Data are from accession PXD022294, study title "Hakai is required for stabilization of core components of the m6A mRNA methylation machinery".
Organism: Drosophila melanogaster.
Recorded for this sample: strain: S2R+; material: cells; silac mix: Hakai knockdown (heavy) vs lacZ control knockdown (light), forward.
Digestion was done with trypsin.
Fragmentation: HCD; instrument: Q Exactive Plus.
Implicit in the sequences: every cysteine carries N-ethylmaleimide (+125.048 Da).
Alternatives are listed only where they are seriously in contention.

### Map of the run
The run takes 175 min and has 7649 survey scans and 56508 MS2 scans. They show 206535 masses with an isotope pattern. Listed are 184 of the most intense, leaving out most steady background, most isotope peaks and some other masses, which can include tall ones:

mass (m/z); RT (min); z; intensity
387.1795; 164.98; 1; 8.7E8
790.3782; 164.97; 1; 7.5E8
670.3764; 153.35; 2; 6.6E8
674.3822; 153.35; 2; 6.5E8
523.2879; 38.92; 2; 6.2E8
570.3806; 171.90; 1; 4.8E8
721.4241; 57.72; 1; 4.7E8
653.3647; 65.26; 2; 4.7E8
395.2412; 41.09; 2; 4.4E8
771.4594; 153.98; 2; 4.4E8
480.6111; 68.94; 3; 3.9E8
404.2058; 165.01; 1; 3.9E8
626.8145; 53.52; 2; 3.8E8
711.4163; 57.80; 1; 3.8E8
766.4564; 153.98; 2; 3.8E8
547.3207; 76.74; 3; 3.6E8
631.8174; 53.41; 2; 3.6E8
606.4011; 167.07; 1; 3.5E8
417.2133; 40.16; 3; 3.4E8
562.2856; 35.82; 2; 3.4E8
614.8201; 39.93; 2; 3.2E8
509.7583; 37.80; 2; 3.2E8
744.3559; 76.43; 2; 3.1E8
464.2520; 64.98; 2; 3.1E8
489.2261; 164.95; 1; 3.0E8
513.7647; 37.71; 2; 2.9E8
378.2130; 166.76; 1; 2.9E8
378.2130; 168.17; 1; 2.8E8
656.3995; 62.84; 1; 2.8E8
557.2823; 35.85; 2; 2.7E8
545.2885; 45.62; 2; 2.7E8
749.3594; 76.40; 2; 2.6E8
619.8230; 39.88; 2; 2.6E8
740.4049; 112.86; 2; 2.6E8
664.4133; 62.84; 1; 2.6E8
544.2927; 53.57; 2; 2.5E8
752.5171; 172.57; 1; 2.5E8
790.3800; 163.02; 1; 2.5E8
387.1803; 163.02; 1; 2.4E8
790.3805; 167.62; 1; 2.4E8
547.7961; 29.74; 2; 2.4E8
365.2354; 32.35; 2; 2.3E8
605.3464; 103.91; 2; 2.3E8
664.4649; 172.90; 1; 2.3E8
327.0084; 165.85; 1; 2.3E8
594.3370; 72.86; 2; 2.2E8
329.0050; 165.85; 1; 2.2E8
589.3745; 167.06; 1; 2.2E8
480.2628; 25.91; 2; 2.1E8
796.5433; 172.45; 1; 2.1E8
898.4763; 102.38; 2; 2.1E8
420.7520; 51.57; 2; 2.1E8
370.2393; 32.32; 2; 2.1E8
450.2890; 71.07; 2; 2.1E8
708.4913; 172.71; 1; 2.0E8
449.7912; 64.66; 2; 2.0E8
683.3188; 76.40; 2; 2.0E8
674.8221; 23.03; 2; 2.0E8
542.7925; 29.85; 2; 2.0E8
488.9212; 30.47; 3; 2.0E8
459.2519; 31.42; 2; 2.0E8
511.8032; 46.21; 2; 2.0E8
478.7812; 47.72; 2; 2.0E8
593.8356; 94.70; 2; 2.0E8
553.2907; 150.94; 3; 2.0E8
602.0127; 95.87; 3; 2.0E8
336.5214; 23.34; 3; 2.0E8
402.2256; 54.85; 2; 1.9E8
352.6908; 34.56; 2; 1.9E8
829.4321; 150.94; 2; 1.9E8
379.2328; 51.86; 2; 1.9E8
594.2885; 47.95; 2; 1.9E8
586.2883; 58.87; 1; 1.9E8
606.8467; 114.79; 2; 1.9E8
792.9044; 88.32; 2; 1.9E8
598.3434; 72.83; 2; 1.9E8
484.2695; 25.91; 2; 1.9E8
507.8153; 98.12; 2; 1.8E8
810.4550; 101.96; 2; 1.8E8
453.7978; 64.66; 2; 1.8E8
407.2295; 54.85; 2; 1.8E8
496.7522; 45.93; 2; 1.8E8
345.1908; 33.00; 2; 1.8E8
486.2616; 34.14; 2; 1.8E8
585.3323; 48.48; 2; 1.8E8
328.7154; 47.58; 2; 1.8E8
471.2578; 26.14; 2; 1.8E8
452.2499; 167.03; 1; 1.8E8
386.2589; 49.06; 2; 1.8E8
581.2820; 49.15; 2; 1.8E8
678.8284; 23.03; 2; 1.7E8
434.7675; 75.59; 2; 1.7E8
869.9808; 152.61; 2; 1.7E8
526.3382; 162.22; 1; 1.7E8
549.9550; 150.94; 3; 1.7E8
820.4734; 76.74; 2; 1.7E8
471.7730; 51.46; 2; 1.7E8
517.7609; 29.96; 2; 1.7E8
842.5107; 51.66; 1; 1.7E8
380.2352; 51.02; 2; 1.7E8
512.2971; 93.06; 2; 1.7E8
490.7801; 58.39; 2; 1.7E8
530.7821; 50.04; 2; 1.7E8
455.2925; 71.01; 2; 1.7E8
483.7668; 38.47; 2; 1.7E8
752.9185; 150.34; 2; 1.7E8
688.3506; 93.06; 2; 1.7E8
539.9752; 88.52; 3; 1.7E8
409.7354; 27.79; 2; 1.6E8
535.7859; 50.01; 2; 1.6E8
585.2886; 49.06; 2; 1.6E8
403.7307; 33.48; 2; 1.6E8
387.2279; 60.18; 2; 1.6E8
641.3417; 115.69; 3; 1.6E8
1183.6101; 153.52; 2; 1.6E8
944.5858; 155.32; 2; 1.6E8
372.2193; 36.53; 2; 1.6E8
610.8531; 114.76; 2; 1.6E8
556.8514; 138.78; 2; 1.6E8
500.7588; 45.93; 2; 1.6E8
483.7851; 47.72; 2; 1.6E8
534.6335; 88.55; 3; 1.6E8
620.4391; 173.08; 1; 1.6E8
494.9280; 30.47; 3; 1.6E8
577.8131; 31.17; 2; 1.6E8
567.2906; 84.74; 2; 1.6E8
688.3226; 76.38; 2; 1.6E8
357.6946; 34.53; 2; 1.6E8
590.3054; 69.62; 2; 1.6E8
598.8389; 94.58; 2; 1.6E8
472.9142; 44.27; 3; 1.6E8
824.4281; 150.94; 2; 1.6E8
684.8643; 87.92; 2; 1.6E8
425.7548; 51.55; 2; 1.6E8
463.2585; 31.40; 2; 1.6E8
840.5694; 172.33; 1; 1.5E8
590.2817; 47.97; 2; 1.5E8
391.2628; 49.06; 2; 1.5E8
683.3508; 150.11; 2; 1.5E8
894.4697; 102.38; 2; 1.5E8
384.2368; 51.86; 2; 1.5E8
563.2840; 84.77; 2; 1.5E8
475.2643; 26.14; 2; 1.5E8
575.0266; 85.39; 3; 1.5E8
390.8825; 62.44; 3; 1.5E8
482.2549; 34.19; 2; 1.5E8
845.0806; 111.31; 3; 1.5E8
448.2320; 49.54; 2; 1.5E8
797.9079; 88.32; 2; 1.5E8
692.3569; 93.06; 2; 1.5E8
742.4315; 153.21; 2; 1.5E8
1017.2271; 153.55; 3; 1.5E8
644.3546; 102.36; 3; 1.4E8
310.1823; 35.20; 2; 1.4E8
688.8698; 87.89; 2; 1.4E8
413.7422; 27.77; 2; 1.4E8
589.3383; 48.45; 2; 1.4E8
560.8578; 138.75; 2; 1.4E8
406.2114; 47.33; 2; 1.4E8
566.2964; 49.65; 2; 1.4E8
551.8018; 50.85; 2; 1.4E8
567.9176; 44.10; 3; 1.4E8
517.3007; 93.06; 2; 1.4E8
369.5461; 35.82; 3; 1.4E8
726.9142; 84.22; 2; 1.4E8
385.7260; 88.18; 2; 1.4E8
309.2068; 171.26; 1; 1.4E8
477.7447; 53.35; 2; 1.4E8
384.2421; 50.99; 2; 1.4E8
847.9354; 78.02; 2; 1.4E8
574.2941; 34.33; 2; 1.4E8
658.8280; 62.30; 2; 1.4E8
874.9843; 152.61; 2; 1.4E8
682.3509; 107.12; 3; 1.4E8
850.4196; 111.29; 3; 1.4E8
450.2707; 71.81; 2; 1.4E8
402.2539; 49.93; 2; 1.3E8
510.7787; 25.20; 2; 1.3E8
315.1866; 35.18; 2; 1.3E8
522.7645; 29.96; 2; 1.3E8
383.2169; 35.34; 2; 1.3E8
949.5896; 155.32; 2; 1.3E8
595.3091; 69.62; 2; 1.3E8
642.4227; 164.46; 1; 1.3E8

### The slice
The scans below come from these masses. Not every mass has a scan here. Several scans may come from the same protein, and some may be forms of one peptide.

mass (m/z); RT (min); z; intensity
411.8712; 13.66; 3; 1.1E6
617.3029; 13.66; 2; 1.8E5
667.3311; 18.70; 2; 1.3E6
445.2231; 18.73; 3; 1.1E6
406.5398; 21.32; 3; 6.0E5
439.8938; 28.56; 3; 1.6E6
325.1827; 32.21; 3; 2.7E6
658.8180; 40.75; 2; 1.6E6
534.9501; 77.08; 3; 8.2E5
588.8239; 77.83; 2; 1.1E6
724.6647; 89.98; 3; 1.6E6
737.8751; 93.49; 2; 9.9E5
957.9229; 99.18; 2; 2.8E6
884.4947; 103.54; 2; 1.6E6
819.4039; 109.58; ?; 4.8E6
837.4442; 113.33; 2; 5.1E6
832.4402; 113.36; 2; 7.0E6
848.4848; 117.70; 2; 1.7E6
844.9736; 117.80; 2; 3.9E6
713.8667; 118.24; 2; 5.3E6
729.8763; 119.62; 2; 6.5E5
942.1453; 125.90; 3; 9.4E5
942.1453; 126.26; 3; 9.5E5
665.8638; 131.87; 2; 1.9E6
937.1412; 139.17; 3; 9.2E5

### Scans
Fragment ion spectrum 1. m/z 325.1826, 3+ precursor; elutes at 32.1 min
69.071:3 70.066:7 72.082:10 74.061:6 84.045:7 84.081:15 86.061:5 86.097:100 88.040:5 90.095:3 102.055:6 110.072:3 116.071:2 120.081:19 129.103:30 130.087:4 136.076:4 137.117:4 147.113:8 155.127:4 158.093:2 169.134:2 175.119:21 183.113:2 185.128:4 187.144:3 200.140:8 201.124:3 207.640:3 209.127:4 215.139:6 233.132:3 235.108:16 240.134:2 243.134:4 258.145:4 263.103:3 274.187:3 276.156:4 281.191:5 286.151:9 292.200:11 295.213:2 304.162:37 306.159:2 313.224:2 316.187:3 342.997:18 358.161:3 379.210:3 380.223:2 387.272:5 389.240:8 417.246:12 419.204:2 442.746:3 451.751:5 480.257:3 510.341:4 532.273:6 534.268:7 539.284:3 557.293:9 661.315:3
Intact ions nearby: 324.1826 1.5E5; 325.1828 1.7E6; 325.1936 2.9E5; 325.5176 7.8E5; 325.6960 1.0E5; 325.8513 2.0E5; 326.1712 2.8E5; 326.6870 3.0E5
Fragment annotation:
175.12 → y1 +R
304.16 → y2 +E
417.25 → y3 +L
209.13 → y3^2
532.27 → y4 +D
661.32 → y5 +E
451.75 → y7^2 +KL
200.14 → b2 +AK
313.22 → b3 +L
557.29 → b5 +ED
158.09 → y1-NH3
286.15 → y2-H2O
442.75 → y7-H2O^2
183.11 → b2-NH3
295.21 → b3-H2O
539.28 → b5-H2O
215.14 → internal LE-CO
243.13 → internal LE
358.16 → internal LED
84.05 → imm. E-H2O
84.08 → imm. K-NH3
86.10 → imm. L/I
88.04 → imm. D
102.06 → imm. E
Possible sequences:
1) AKLEDLER (prob. 99%)
Source protein: Augmin complex subunit dgt3 (dgt3, Q9W2P0)

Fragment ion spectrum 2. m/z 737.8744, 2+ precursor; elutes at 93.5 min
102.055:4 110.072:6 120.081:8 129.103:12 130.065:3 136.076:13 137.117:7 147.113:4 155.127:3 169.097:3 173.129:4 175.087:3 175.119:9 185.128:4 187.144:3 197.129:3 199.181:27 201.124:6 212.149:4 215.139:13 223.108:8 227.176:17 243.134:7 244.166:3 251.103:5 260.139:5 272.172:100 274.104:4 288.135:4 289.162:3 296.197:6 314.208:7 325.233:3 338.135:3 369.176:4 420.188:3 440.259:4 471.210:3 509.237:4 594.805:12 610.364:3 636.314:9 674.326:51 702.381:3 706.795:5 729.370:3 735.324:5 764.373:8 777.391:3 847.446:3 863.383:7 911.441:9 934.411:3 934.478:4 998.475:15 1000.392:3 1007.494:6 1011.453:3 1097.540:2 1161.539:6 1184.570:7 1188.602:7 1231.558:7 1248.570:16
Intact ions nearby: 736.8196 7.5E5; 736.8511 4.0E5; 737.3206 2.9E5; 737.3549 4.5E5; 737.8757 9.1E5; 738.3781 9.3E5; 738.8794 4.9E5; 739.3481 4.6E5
Fragment annotation:
175.12 → y1 +R
289.16 → y2 +N
636.31 → y5 +SM[Oxidation]L
764.37 → y6 +Q
911.44 → y7 +F
998.48 → y8 +S
1161.54 → y9 +Y
1248.57 → y10 +S
227.18 → b2 +LL
314.21 → b3 +S
847.45 → y7-CH4SO
934.48 → y8-CH4SO
1097.54 → y9-CH4SO
1184.57 → y10-CH4SO
296.20 → b3-H2O
199.18 → a2
338.14 → internal SYS
120.08 → imm. F
136.08 → imm. Y
Possible sequences:
1) LLSYSFQSM[Oxidation]LNR (prob. 99%)
Source protein: Augmin complex subunit dgt3 (dgt3, Q9W2P0)

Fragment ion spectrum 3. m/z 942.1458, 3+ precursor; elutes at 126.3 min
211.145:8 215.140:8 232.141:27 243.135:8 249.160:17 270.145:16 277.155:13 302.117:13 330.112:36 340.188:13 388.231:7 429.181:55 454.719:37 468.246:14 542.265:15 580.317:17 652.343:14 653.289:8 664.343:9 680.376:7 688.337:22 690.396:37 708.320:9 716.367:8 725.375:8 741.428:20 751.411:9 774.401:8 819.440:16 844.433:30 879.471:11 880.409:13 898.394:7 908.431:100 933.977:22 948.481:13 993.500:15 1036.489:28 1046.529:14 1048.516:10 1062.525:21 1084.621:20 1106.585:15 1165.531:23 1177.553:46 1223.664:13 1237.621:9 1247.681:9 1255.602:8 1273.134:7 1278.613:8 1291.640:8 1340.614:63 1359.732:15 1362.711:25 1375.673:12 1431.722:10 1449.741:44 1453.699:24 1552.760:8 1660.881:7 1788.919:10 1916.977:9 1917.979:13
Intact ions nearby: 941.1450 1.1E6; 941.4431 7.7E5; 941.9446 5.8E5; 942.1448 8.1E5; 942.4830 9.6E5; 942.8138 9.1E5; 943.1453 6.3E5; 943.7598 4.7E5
Fragment annotation:
388.23 → y3 +NVR
664.34 → y5 +FE
908.43 → y7 +PM[Oxidation]
454.72 → y7^2
1036.49 → y8 +Q
1165.53 → y9 +E
1278.61 → y10 +L
1375.67 → y11 +P
688.34 → y11^2
1291.64 → y21^2
243.14 → b2 +LE
741.43 → b6
1084.62 → b9 +PFV
1247.68 → b10 +Y
1362.71 → b11 +D
1449.74 → b12 +S
725.38 → b12^2
1788.92 → b15 +PLE
1916.98 → b16 +Q
844.43 → y7-CH4SO
1431.72 → b12-H2O
716.37 → b12-H2O^2
215.14 → a2
340.19 → internal PLE
468.25 → internal PLEQ
1917.98 → b16 iso1
Possible sequences:
1) LEQTLRPFVYDSPLEQPM[Oxidation]FENVR (prob. 90%)
Source protein: Augmin complex subunit dgt3 (dgt3, Q9W2P0)

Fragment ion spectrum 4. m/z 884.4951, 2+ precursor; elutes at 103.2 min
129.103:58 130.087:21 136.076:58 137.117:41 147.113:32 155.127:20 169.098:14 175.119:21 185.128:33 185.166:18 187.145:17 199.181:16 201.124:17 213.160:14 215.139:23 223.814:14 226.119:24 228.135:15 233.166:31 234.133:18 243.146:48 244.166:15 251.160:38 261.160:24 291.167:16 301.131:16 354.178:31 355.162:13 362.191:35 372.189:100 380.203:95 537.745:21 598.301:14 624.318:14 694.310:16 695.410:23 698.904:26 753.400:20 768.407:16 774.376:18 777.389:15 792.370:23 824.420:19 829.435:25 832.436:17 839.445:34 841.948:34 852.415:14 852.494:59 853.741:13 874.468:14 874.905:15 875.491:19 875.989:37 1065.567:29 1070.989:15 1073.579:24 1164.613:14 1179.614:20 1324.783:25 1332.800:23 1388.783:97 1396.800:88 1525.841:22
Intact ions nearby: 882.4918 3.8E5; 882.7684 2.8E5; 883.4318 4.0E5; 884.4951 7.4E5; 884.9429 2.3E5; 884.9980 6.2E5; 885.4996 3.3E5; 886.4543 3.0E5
Fragment annotation: nothing assigned
Possible sequences: none found

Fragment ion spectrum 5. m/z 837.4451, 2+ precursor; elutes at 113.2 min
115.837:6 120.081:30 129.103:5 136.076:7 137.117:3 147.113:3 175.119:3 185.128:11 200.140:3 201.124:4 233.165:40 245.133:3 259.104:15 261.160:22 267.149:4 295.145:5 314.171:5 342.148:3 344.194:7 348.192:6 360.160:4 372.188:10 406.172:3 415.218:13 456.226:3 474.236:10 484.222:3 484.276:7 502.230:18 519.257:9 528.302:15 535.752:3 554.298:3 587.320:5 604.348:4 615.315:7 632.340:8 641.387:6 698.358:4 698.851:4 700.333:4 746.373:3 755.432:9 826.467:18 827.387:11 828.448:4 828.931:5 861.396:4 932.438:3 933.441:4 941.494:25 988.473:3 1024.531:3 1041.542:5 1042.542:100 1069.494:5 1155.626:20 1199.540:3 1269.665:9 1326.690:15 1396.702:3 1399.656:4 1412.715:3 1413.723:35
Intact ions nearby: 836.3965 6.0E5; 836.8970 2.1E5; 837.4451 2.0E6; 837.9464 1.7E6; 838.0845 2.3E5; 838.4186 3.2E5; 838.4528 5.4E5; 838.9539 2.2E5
Fragment annotation:
185.13 → y1 +R[Label:13C(6)15N(4)]
314.17 → y2 +E
415.22 → y3 +T
528.30 → y4 +L
641.39 → y5 +I
755.43 → y6 +N
826.47 → y7 +A
941.49 → y8 +D
1042.54 → y9 +T
1155.63 → y10 +I
1269.67 → y11 +N
1326.69 → y12 +G
1413.72 → y13 +S
261.16 → b2 +FL
348.19 → b3 +S
519.26 → b5 +GN
632.34 → b6 +I
1024.53 → y9-H2O
1396.70 → y13-NH3
698.36 → y13-H2O^2
698.85 → y13-NH3^2
502.23 → b5-NH3
615.32 → b6-NH3
233.17 → a2
604.35 → a6
828.93 → parent-NH3^2
201.12 → internal LS
259.10 → internal SGN
372.19 → internal LSGN
120.08 → imm. F
Possible sequences:
1) FLSGNITDANILTER[Label:13C(6)15N(4)] (prob. 99%)
Source protein: Augmin complex subunit dgt3 (dgt3, Q9W2P0)

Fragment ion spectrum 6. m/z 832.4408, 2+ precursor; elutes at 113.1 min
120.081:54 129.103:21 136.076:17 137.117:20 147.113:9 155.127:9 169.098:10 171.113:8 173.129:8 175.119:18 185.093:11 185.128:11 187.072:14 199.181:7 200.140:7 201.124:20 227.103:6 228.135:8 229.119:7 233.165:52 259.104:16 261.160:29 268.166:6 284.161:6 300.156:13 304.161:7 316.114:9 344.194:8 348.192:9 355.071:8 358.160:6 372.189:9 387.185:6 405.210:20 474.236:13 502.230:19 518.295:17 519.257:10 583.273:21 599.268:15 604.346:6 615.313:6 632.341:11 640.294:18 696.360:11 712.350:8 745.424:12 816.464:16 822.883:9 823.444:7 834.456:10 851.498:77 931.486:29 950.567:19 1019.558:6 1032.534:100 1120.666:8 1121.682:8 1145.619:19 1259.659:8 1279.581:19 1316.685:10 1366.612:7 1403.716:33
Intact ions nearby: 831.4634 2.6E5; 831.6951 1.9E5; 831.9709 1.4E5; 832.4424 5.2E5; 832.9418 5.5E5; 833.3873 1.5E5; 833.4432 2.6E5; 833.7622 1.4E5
Compared with scan 5, the neutral mass is about 10.01 Da lighter. Shared peaks include scan 5's b2, b3, b5 and b6. Shifted by that mass: that scan's y1 to 175.12, y2 to 304.16, y4 to 518.30, y6 to 745.42, y7 to 816.46.
Fragment annotation:
175.12 → y1 +R
304.16 → y2 +E
518.30 → y4 +LT
745.42 → y6 +NI
816.46 → y7 +A
931.49 → y8 +D
1032.53 → y9 +T
1145.62 → y10 +I
1316.69 → y12 +GN
1403.72 → y13 +S
261.16 → b2 +FL
348.19 → b3 +S
405.21 → b4 +G
519.26 → b5 +N
632.34 → b6 +I
1259.66 → b12
502.23 → b5-NH3
615.31 → b6-NH3
233.17 → a2
604.35 → a6
173.13 → internal LS-CO
187.07 → internal DA
200.14 → internal NI-CO
201.12 → internal LS
228.14 → internal NI
259.10 → internal SGN
372.19 → internal LSGN
120.08 → imm. F
Possible sequences:
1) FLSGNITDANILTER (prob. 99%)
Source protein: Augmin complex subunit dgt3 (dgt3, Q9W2P0)

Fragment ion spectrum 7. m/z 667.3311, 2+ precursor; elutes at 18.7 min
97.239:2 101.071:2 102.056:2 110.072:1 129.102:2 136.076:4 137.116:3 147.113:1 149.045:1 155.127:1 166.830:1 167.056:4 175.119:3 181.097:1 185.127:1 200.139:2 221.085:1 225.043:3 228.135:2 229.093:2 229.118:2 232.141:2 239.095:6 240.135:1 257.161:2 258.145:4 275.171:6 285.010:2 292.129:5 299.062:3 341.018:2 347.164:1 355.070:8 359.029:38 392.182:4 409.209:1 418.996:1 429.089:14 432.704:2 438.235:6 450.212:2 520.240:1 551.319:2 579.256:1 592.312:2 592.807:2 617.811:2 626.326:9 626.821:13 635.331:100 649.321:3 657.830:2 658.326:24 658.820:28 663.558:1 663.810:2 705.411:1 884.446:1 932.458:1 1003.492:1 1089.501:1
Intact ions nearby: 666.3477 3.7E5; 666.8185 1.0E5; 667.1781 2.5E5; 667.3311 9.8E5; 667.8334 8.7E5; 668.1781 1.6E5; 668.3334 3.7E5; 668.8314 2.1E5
Fragment annotation:
175.12 → y1 +R
450.21 → y3 +M[Oxidation]Q
579.26 → y4 +E
432.70 → y6^2 +RE
228.14 → b2 +QV
884.45 → b7
1089.50 → y8-NH3
101.07 → a1
200.14 → a2
635.33 → parent-CH4SO^2
658.33 → parent-H2O^2
658.82 → parent-NH3^2
102.06 → imm. E
Possible sequences:
1) QVLEREEM[Oxidation]QR (prob. 98%)
Source protein: Augmin complex subunit dgt3 (dgt3, Q9W2P0)

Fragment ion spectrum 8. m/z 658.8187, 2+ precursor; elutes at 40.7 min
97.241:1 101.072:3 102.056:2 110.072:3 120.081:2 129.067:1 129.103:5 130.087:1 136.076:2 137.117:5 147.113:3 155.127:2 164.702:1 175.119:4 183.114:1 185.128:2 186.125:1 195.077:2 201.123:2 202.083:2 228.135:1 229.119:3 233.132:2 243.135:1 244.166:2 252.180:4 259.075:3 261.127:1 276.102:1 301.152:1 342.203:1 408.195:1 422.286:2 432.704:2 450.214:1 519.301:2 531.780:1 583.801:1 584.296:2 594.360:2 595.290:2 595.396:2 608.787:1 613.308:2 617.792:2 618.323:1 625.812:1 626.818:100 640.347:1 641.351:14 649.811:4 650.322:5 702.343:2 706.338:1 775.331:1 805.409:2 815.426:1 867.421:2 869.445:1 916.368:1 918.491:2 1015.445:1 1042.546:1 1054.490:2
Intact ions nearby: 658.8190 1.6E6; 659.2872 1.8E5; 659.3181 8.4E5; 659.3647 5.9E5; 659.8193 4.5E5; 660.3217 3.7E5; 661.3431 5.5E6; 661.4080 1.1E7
Compared with scan 7, this peptide measures about 17.02 Da lighter. Shared peaks include scan 7's y1, y3 and y6^2. Moved by the same mass: that scan's b7 to 867.42.
Fragment annotation:
175.12 → y1 +R
450.21 → y3 +M[Oxidation]Q
432.70 → y6^2 +REE
867.42 → b7
183.11 → a2
626.82 → parent-CH4SO^2
649.81 → parent-H2O^2
101.07 → imm. Q
102.06 → imm. E
Possible sequences:
1) [Gln->pyro-Glu]-QVLEREEM[Oxidation]QR (prob. 90%)
Source protein: Augmin complex subunit dgt3 (dgt3, Q9W2P0)

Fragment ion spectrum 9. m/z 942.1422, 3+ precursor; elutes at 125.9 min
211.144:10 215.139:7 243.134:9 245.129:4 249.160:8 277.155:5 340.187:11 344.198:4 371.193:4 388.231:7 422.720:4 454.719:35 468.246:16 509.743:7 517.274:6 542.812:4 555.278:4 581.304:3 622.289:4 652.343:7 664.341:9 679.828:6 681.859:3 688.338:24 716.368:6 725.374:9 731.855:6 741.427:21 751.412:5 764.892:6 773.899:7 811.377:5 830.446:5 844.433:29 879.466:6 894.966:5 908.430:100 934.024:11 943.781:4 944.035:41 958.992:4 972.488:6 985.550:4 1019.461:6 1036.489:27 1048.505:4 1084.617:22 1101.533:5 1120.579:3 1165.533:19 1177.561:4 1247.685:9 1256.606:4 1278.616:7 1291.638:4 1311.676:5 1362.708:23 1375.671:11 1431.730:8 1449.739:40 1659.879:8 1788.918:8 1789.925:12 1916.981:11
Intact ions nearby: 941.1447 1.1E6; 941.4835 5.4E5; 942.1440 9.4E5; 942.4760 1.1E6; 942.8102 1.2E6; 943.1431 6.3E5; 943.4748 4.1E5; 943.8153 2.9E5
Same precursor as scan 3 and at about the same time. Recurring here: scan 3's y7, y7^2, y8, y9, y10, y11, y11^2 and y21^2.
Fragment annotation:
388.23 → y3 +NVR
517.27 → y4 +E
664.34 → y5 +F
811.38 → y6 +M[Oxidation]
908.43 → y7 +P
454.72 → y7^2
1036.49 → y8 +Q
1165.53 → y9 +E
1278.62 → y10 +L
1375.67 → y11 +P
688.34 → y11^2
731.86 → y12^2 +S
1291.64 → y21^2
243.13 → b2 +LE
371.19 → b3 +Q
741.43 → b6 +TLR
985.55 → b8 +PF
1084.62 → b9 +V
542.81 → b9^2
1247.69 → b10 +Y
1362.71 → b11 +D
681.86 → b11^2
1449.74 → b12 +S
725.37 → b12^2
773.90 → b13^2 +P
1659.88 → b14 +L
830.45 → b14^2
1788.92 → b15 +E
894.97 → b15^2
1916.98 → b16 +Q
958.99 → b16^2
844.43 → y7-CH4SO
422.72 → y7-CH4SO^2
972.49 → y8-CH4SO
1019.46 → y8-NH3
509.74 → y8-H2O^2
1101.53 → y9-CH4SO
1311.68 → y11-CH4SO
679.83 → y11-NH3^2
1431.73 → b12-H2O
716.37 → b12-H2O^2
764.89 → b13-H2O^2
215.14 → a2
211.14 → internal PL
245.13 → internal PF
340.19 → internal PLE
344.20 → internal PFV
468.25 → internal PLEQ
622.29 → internal PFVYD
1789.93 → b15 iso1
Possible sequences:
1) LEQTLRPFVYDSPLEQPM[Oxidation]FENVR (prob. 99%)
Source protein: Augmin complex subunit dgt3 (dgt3, Q9W2P0)

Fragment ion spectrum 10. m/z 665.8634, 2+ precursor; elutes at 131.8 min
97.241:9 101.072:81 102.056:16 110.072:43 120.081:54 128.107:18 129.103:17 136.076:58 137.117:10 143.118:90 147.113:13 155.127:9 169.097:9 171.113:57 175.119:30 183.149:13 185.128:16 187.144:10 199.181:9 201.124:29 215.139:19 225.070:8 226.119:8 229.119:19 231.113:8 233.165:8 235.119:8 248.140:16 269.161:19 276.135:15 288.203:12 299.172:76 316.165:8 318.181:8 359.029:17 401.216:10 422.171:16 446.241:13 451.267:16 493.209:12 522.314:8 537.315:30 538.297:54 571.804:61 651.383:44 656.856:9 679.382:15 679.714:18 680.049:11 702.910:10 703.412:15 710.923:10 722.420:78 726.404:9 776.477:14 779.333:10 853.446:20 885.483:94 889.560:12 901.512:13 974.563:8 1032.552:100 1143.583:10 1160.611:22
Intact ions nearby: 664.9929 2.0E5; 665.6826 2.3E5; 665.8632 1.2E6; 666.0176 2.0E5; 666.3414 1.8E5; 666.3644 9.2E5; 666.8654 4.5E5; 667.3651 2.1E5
Fragment annotation:
175.12 → y1 +R
288.20 → y2 +I
451.27 → y3 +Y
538.30 → y4 +S
651.38 → y5 +L
722.42 → y6 +A
885.48 → y7 +Y
1032.55 → y8 +F
1160.61 → y9 +Q
171.11 → b2 +GI
299.17 → b3 +Q
446.24 → b4 +F
1143.58 → y9-NH3
571.80 → y9-H2O^2
143.12 → a2
656.86 → parent-H2O^2
185.13 → internal AL
201.12 → internal LS
248.14 → internal QF-CO
276.14 → internal QF
101.07 → imm. Q
120.08 → imm. F
136.08 → imm. Y
Possible sequences:
1) GIQFYALSYIR (prob. 99%)
Source protein: Augmin complex subunit dgt3 (dgt3, Q9W2P0)

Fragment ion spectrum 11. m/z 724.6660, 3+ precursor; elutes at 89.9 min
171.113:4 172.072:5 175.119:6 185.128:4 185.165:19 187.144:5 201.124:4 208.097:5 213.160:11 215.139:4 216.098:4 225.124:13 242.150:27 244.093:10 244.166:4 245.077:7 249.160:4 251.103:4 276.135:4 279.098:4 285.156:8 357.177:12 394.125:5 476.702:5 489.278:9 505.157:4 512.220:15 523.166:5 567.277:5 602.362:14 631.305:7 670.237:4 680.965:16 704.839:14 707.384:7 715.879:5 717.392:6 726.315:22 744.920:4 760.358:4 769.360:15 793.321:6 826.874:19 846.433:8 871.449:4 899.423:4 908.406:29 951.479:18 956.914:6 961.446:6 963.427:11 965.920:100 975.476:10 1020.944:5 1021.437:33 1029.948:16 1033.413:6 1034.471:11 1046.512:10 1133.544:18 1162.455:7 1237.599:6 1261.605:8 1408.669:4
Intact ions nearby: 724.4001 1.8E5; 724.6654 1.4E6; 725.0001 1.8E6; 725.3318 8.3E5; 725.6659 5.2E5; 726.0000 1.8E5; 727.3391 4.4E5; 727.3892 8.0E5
Fragment annotation:
489.28 → y4
602.36 → y5 +L
717.39 → y6 +D
846.43 → y7 +E
975.48 → y8 +E
1046.51 → y9 +A
1133.54 → y10 +S
567.28 → y10^2
1261.61 → y11 +Q
631.31 → y11^2
1408.67 → y12 +F
704.84 → y12^2
769.36 → y13^2 +E
826.87 → y14^2 +D
908.41 → y15^2 +Y
965.92 → y16^2 +D
1029.95 → y17^2 +Q
242.15 → b2 +IQ
357.18 → b3 +D
760.36 → y13-H2O^2
956.91 → y16-H2O^2
1020.94 → y17-H2O^2
225.12 → b2-NH3
171.11 → internal LG
216.10 → internal QS
244.09 → internal QD
245.08 → internal DE
251.10 → internal DY-CO
276.14 → internal FQ
279.10 → internal DY
394.13 → internal DYD
523.17 → internal DYDE
Possible sequences:
1) IQDYDEFQSAEEDLGREK (prob. 99%)
Source protein: Augmin complex subunit dgt3 (dgt3, Q9W2P0)

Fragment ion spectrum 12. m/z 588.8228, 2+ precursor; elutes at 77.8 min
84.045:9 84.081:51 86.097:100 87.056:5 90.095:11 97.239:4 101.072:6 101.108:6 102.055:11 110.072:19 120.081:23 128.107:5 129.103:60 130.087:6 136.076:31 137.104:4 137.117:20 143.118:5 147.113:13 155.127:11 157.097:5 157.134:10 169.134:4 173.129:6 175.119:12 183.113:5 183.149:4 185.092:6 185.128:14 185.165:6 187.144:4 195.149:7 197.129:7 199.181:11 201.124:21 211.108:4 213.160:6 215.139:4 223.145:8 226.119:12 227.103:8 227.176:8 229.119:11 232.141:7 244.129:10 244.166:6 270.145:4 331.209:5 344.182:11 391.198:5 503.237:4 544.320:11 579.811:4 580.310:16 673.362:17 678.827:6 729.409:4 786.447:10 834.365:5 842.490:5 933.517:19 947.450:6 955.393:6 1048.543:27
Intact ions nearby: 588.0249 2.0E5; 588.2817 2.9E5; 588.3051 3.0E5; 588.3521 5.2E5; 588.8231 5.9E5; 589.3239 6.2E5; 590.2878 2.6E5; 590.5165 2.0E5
Fragment annotation:
175.12 → y1 +R
232.14 → y2 +G
331.21 → y3 +V
544.32 → y5 +NV
673.36 → y6 +E
786.45 → y7 +L
933.52 → y8 +F
1048.54 → y9 +D
244.13 → b2 +KD
391.20 → b3 +F
226.12 → b2-H2O
227.10 → b2-NH3
101.11 → a1
580.31 → parent-NH3^2
84.05 → imm. E-H2O
84.08 → imm. K-NH3
86.10 → imm. L/I
87.06 → imm. N
102.06 → imm. E
120.08 → imm. F
Possible sequences:
1) KDFLENVVGR (prob. 99%)
Source protein: Augmin complex subunit dgt3 (dgt3, Q9W2P0)

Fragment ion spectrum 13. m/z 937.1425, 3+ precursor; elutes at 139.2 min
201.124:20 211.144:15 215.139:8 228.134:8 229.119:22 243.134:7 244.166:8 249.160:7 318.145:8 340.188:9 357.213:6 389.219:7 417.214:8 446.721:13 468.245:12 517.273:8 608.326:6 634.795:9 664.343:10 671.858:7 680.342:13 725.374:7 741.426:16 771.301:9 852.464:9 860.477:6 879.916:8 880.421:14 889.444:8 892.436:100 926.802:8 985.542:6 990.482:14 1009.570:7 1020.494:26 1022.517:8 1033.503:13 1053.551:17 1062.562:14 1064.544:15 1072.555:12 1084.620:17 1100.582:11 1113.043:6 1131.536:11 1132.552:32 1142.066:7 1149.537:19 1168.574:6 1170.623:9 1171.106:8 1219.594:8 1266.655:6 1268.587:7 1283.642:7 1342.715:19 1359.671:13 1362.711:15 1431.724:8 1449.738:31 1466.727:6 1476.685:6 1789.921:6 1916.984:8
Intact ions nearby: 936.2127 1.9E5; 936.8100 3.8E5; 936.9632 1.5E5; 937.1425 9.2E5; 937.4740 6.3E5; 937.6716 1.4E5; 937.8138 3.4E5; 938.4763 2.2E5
Fragment annotation:
517.27 → y4
664.34 → y5 +F
892.44 → y7 +PM
446.72 → y7^2
1020.49 → y8 +Q
1149.54 → y9 +E
1359.67 → y11 +PL
680.34 → y11^2
1283.64 → y21^2
243.13 → b2 +LE
741.43 → b6
985.54 → b8 +PF
1084.62 → b9 +V
1362.71 → b11 +YD
1449.74 → b12 +S
725.37 → b12^2
1916.98 → b16
1131.54 → y9-H2O
1431.72 → b12-H2O
215.14 → a2
211.14 → internal PL
340.19 → internal PLE
468.25 → internal PLEQ
Possible sequences:
1) LEQTLRPFVYDSPLEQPMFENVR as its M+1 isotope (prob. 99%)
Source protein: Augmin complex subunit dgt3 (dgt3, Q9W2P0)

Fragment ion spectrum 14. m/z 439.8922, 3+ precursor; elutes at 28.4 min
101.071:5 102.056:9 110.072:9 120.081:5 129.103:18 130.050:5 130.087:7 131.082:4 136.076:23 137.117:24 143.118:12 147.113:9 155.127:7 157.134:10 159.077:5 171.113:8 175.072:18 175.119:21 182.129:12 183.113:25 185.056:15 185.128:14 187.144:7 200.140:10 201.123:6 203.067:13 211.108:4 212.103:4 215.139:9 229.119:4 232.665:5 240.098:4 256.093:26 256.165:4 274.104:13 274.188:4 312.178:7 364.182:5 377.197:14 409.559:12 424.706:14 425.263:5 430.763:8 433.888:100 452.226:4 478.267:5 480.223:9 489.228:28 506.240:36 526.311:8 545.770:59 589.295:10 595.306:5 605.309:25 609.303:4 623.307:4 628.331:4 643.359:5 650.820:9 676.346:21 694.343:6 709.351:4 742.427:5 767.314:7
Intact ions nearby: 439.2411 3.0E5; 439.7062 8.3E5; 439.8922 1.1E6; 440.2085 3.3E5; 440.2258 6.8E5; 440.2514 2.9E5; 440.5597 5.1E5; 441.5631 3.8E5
Fragment annotation:
175.12 → y1 +R
424.71 → y6^2
489.23 → y7^2 +E
545.77 → y8^2 +L
364.18 → y8^3
595.31 → y9^2 +V
480.22 → y7-H2O^2
211.11 → b2-NH3
101.07 → a1
200.14 → a2
433.89 → parent-H2O^3
102.06 → imm. E
Possible sequences:
1) QVLEREEMQR (prob. 99%)
Source protein: Augmin complex subunit dgt3 (dgt3, Q9W2P0)

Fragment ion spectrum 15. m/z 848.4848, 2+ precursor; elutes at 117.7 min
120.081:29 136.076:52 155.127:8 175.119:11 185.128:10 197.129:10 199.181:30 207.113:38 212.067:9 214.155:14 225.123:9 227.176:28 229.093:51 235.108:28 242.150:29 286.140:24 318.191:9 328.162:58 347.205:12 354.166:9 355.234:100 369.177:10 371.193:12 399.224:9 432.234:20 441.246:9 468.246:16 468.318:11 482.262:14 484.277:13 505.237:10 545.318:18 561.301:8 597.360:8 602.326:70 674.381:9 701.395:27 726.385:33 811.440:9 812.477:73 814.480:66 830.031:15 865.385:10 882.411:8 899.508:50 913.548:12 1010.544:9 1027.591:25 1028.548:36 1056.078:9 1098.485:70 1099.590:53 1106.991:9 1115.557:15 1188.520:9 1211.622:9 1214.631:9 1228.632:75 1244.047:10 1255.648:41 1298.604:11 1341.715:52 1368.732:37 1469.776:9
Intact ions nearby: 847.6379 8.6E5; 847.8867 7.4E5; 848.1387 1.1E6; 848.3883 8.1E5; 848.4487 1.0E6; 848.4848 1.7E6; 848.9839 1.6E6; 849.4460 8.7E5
Fragment annotation:
155.13 → y1 +K[Label:13C(6)15N(2)]
318.19 → y2 +Y
432.23 → y3 +N
545.32 → y4 +L
812.48 → y7 +PGL
899.51 → y8 +S
1028.55 → y9 +E
1099.59 → y10 +A
1228.63 → y11 +E
1341.72 → y12 +I
1469.78 → y13 +Q
227.18 → b2 +LL
355.23 → b3 +Q
468.32 → b4 +I
597.36 → b5 +E
1010.54 → y9-H2O
726.39 → y13-H2O^2
199.18 → a2
214.16 → internal LQ-CO
242.15 → internal LQ
371.19 → internal QIE
484.28 → internal LQIE
136.08 → imm. Y
Possible sequences:
1) LLQIEAESPGLLNYK[Label:13C(6)15N(2)] (prob. 90%)
Source protein: Augmin complex subunit dgt3 (dgt3, Q9W2P0)

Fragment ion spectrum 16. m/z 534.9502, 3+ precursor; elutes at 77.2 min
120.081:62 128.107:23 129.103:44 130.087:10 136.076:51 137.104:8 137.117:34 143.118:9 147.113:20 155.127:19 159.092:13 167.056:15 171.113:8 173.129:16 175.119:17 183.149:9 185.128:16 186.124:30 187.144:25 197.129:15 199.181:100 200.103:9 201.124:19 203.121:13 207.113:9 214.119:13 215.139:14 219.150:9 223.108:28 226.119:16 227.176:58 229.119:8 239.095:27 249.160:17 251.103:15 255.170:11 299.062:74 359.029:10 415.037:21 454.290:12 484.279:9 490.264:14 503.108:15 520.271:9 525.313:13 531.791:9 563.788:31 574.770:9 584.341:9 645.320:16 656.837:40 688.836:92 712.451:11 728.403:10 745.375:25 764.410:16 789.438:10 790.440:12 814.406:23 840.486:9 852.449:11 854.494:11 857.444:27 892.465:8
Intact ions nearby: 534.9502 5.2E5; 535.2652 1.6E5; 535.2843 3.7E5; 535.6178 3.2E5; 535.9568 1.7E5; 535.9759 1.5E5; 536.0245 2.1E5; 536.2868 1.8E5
Compared with scan 2, this peptide measures about 128.09 Da heavier. Recurring here: that scan's b2. Moved by the same mass: scan 2's y5 to 764.41 (y6 here), y6 to 892.47 (y7 here).
Fragment annotation:
147.11 → y1 +K
764.41 → y6
892.47 → y7 +Q
520.27 → y8^2 +F
563.79 → y9^2 +S
645.32 → y10^2 +Y
688.84 → y11^2 +S
745.38 → y12^2 +L
227.18 → b2 +LL
129.10 → y1-H2O
130.09 → y1-NH3
531.79 → y9-CH4SO^2
656.84 → y11-CH4SO^2
199.18 → a2
120.08 → imm. F
136.08 → imm. Y
Possible sequences:
1) LLSYSFQSM[Oxidation]LNRK (prob. 99%)
Source protein: Augmin complex subunit dgt3 (dgt3, Q9W2P0)

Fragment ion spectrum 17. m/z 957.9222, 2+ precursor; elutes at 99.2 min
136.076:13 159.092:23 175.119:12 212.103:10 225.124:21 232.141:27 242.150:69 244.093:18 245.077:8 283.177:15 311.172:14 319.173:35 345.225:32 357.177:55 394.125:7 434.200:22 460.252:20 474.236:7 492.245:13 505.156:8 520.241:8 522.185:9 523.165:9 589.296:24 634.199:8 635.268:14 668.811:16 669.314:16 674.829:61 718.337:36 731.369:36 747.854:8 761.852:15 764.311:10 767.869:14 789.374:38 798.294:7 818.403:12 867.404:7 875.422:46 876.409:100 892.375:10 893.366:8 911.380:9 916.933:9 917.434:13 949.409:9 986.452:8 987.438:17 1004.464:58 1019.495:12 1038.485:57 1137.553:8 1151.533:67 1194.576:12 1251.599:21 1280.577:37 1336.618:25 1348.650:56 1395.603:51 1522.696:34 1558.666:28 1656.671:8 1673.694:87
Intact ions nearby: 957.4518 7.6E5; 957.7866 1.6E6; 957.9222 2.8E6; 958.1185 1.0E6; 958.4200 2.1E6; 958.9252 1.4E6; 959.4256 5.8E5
Against scan 11, this peptide measures about 257.15 Da lighter. The peaks in common include that scan's b2 and b3. Shifted by that mass: that scan's y5 to 345.23 (y3 here), y6 to 460.25 (y4 here), y7 to 589.30 (y5 here), y8 to 718.34 (y6 here), y9 to 789.37 (y7 here).
Fragment annotation:
175.12 → y1 +R
232.14 → y2 +G
345.23 → y3 +L
460.25 → y4 +D
589.30 → y5 +E
718.34 → y6 +E
789.37 → y7 +A
876.41 → y8 +S
1004.46 → y9 +Q
1151.53 → y10 +F
1280.58 → y11 +E
1395.60 → y12 +D
1558.67 → y13 +Y
1673.69 → y14 +D
242.15 → b2 +IQ
357.18 → b3 +D
520.24 → b4 +Y
635.27 → b5 +D
764.31 → b6 +E
911.38 → b7 +F
986.45 → y9-H2O
987.44 → y9-NH3
1656.67 → y14-NH3
892.38 → y15-H2O^2
225.12 → b2-NH3
893.37 → b7-H2O
492.25 → a4
949.41 → parent-NH3^2
244.09 → internal QD
245.08 → internal DE
394.13 → internal DYD
522.19 → internal QDYD
523.17 → internal DYDE
136.08 → imm. Y
Possible sequences:
1) IQDYDEFQSAEEDLGR (prob. 99%)
Source protein: Augmin complex subunit dgt3 (dgt3, Q9W2P0)

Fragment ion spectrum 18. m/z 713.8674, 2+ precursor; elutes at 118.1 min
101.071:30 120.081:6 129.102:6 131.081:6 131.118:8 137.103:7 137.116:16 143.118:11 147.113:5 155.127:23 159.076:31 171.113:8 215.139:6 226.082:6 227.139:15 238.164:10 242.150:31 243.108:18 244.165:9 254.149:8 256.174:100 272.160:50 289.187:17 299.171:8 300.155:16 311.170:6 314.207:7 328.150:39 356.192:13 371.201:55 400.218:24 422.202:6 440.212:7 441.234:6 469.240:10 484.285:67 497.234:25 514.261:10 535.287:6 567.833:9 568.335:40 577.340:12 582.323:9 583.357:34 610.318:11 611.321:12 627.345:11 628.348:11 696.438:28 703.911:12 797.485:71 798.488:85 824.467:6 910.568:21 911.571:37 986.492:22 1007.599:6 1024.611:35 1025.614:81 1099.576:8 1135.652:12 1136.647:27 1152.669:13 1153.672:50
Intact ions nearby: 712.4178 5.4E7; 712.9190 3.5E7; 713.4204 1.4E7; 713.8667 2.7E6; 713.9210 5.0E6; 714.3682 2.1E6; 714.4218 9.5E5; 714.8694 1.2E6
Fragment annotation:
147.11 → y1 +K
986.49 → y8
1099.58 → y9 +L
328.15 → b3 +[Acetyl]-GDL
441.23 → b4 +L
129.10 → y1-H2O
300.16 → a3
120.08 → imm. F
Possible sequences:
1) [Acetyl]-GDLLSNSEFFKK (prob. 90%)
Source protein: Augmin complex subunit dgt3 (dgt3, Q9W2P0)

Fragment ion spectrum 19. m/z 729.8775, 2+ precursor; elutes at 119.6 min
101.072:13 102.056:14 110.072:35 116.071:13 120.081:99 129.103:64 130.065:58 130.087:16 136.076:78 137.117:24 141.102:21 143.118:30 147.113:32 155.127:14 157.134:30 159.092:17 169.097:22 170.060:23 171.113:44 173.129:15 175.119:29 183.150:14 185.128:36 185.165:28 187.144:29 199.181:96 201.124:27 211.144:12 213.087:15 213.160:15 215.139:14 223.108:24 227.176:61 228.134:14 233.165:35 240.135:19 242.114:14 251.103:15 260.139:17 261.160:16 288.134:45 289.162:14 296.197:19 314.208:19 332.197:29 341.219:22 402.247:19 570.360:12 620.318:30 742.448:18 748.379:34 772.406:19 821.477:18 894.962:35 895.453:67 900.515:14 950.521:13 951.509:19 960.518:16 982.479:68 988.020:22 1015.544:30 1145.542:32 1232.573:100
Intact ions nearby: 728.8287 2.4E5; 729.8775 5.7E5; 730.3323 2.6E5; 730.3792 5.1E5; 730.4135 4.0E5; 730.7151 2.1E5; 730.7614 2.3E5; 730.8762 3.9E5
Compared with scan 2, the neutral mass is about 15.99 Da lighter. Recurring here: that scan's b2, b3, y1 and y2. Shifted by that mass: scan 2's y5 to 620.32, y6 to 748.38, y7 to 895.45, y8 to 982.48, y9 to 1145.54.
Fragment annotation:
175.12 → y1 +R
289.16 → y2 +N
402.25 → y3 +L
620.32 → y5 +SM
748.38 → y6 +Q
895.45 → y7 +F
982.48 → y8 +S
1145.54 → y9 +Y
1232.57 → y10 +S
227.18 → b2 +LL
314.21 → b3 +S
296.20 → b3-H2O
199.18 → a2
173.13 → internal LS-CO
201.12 → internal LS
223.11 → internal SY-CO
228.13 → internal LN
251.10 → internal SY
101.07 → imm. Q
120.08 → imm. F
136.08 → imm. Y
Possible sequences:
1) LLSYSFQSMLNR (prob. 99%)
Source protein: Augmin complex subunit dgt3 (dgt3, Q9W2P0)
Apparently also in the isolation window: AIFIDGTPLLSANK/2 at m/z 730.41, with y1 147.11, b2 185.13, b3 332.20, y7 742.45, y9 900.52, y10 1015.54

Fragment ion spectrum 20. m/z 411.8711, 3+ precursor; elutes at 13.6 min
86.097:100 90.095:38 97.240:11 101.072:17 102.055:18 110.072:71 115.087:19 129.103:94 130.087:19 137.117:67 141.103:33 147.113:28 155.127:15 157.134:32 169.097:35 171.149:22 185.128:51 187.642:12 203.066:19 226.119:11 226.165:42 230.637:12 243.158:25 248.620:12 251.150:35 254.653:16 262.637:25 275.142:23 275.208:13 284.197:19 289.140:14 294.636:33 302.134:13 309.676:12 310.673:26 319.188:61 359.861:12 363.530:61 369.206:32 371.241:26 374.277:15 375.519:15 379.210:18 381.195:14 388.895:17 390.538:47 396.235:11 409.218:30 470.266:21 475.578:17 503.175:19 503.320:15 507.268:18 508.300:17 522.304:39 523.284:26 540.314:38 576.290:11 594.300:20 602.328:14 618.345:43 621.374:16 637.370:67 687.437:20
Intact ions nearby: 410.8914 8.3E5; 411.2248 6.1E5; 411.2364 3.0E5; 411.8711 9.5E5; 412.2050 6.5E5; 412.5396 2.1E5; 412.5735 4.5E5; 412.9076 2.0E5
Fragment annotation:
147.11 → y1 +K
275.21 → y2 +K
374.28 → y3 +V
187.64 → y3^2
503.32 → y4 +E
618.35 → y5 +D
309.68 → y5^2
470.27 → y8^2 +HAI
503.18 → b4
129.10 → y1-H2O
130.09 → y1-NH3
243.16 → y4-H2O^2
390.54 → parent-CH4SO^3
86.10 → imm. L/I
102.06 → imm. E
110.07 → imm. H
Possible sequences:
1) M[Oxidation]M[Oxidation]HAIDEVKK (prob. 99%)
Source protein: Augmin complex subunit dgt3 (dgt3, Q9W2P0)

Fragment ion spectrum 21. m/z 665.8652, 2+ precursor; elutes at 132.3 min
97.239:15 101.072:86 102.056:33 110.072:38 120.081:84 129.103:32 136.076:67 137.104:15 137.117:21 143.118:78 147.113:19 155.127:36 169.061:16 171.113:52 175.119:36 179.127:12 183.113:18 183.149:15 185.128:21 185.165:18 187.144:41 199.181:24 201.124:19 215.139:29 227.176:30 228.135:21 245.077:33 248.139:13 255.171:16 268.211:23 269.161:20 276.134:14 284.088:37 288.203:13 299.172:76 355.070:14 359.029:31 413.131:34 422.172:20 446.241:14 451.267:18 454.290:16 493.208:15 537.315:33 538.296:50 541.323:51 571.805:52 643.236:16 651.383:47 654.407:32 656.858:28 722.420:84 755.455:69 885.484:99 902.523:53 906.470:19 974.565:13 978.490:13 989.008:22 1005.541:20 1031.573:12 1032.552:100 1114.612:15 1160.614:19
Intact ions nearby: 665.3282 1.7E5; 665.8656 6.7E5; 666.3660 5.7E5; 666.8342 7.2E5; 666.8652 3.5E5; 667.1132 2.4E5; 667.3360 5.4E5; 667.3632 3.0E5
Same precursor as scan 10 and at about the same time. The peaks in common include scan 10's y2, y3, y4, y5, y6, y7, y8 and y9.
Fragment annotation:
175.12 → y1 +R
288.20 → y2 +I
451.27 → y3 +Y
538.30 → y4 +S
651.38 → y5 +L
722.42 → y6 +A
885.48 → y7 +Y
1032.55 → y8 +F
1160.61 → y9 +Q
171.11 → b2 +GI
299.17 → b3 +Q
446.24 → b4 +F
571.81 → y9-H2O^2
143.12 → a2
656.86 → parent-H2O^2
183.11 → internal LS-H2O
185.13 → internal AL
201.12 → internal LS
248.14 → internal QF-CO
276.13 → internal QF
101.07 → imm. Q
120.08 → imm. F
136.08 → imm. Y
Possible sequences:
1) GIQFYALSYIR (prob. 99%)
Source protein: Augmin complex subunit dgt3 (dgt3, Q9W2P0)

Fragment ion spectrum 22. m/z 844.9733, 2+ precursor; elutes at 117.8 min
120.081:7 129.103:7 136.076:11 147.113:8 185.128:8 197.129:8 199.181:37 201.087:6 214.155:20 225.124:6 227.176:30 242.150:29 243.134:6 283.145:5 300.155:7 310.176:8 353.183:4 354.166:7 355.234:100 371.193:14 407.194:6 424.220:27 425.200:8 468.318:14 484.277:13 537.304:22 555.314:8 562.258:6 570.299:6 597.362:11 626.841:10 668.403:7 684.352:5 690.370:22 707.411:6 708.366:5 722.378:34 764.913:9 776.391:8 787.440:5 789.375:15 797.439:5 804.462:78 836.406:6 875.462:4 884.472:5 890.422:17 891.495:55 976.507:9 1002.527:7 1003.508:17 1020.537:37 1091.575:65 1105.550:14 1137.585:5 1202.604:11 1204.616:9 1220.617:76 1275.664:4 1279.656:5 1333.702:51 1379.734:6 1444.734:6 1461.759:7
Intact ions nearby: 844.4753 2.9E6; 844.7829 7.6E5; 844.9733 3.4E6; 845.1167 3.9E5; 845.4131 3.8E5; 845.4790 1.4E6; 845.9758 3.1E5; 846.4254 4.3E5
Fragment annotation:
147.11 → y1 +K
310.18 → y2 +Y
424.22 → y3 +N
537.30 → y4 +L
707.41 → y6 +GL
804.46 → y7 +P
891.50 → y8 +S
1020.54 → y9 +E
1091.58 → y10 +A
1220.62 → y11 +E
1333.70 → y12 +I
1461.76 → y13 +Q
227.18 → b2 +LL
355.23 → b3 +Q
468.32 → b4 +I
597.36 → b5 +E
668.40 → b6 +A
797.44 → b7 +E
884.47 → b8 +S
129.10 → y1-H2O
407.19 → y3-NH3
787.44 → y7-NH3
1002.53 → y9-H2O
1003.51 → y9-NH3
1202.60 → y11-H2O
1444.73 → y13-NH3
722.38 → y13-H2O^2
199.18 → a2
201.09 → internal EA
214.16 → internal LQ-CO
225.12 → internal IE-H2O
242.15 → internal LQ
243.13 → internal IE
353.18 → internal QIE-H2O
371.19 → internal QIE
484.28 → internal LQIE
136.08 → imm. Y
Possible sequences:
1) LLQIEAESPGLLNYK as its M+1 isotope (prob. 99%)
Source protein: Augmin complex subunit dgt3 (dgt3, Q9W2P0)

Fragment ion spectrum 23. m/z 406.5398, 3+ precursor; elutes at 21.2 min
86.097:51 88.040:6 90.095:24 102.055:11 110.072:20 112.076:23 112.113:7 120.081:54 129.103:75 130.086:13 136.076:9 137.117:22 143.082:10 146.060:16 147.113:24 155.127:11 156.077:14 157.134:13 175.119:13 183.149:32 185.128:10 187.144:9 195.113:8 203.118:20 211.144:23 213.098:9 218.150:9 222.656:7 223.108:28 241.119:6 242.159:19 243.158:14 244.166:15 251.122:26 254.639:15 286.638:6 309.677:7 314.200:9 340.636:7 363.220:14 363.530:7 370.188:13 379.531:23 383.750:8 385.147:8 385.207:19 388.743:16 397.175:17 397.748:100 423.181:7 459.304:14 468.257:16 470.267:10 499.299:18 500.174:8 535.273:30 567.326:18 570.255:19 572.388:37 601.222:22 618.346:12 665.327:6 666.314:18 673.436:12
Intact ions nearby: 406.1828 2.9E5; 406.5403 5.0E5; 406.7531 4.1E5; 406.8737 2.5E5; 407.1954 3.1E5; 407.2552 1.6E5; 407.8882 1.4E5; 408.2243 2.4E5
Against scan 20, the neutral mass is about 15.99 Da lighter. Shared peaks include that scan's y1, y5, y5^2 and y8^2.
Fragment annotation:
147.11 → y1 +K
618.35 → y5
309.68 → y5^2
470.27 → y8^2 +HAI
129.10 → y1-H2O
130.09 → y1-NH3
243.16 → y4-H2O^2
535.27 → y9-NH3^2
423.18 → b4-CH4SO
385.21 → parent-CH4SO^3
86.10 → imm. L/I
88.04 → imm. D
102.06 → imm. E
110.07 → imm. H
Possible sequences:
1) MM[Oxidation]HAIDEVKK (prob. 70%)
2) M[Oxidation]MHAIDEVKK (prob. 20%)
Too few site-determining ions to place the modification firmly.
Source protein: Augmin complex subunit dgt3 (dgt3, Q9W2P0)

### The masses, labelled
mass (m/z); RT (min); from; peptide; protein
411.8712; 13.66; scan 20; M[Oxidation]M[Oxidation]HAIDEVKK; dgt3
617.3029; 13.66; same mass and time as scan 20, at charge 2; M[Oxidation]M[Oxidation]HAIDEVKK; dgt3
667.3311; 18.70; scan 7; QVLEREEM[Oxidation]QR; dgt3
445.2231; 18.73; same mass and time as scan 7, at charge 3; QVLEREEM[Oxidation]QR; dgt3
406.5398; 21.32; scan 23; MM[Oxidation]HAIDEVKK (site uncertain); dgt3
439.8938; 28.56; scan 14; QVLEREEMQR; dgt3
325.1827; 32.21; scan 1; AKLEDLER; dgt3
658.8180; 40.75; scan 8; [Gln->pyro-Glu]-QVLEREEM[Oxidation]QR; dgt3
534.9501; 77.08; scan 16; LLSYSFQSM[Oxidation]LNRK; dgt3
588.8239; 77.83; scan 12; KDFLENVVGR; dgt3
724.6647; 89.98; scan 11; IQDYDEFQSAEEDLGREK; dgt3
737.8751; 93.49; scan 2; LLSYSFQSM[Oxidation]LNR; dgt3
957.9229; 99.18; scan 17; IQDYDEFQSAEEDLGR; dgt3
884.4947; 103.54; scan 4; unknown; -
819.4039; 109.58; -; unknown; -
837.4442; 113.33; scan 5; FLSGNITDANILTER[Label:13C(6)15N(4)]; dgt3
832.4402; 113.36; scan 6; FLSGNITDANILTER; dgt3
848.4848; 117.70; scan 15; LLQIEAESPGLLNYK[Label:13C(6)15N(2)]; dgt3
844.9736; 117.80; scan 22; LLQIEAESPGLLNYK as its M+1 isotope; dgt3
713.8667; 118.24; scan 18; [Acetyl]-GDLLSNSEFFKK; dgt3
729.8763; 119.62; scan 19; LLSYSFQSMLNR; dgt3
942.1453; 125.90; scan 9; LEQTLRPFVYDSPLEQPM[Oxidation]FENVR; dgt3
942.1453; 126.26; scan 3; LEQTLRPFVYDSPLEQPM[Oxidation]FENVR; dgt3
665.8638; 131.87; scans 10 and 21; GIQFYALSYIR; dgt3
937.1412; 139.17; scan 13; LEQTLRPFVYDSPLEQPMFENVR as its M+1 isotope; dgt3

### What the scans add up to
- Scans 1, 2, 3, 5, 6, 7, 8, 9, 10, 11, 12, 13, 14, 15, 16, 17, 18, 19, 20, 21, 22 and 23: 13 peptides of Augmin complex subunit dgt3 (dgt3, Q9W2P0). These scans cover residues 2-13, 35-59, 73-87, 211-247, 435-447, 462-484, 508-517 and 541-550 of its 565 residues.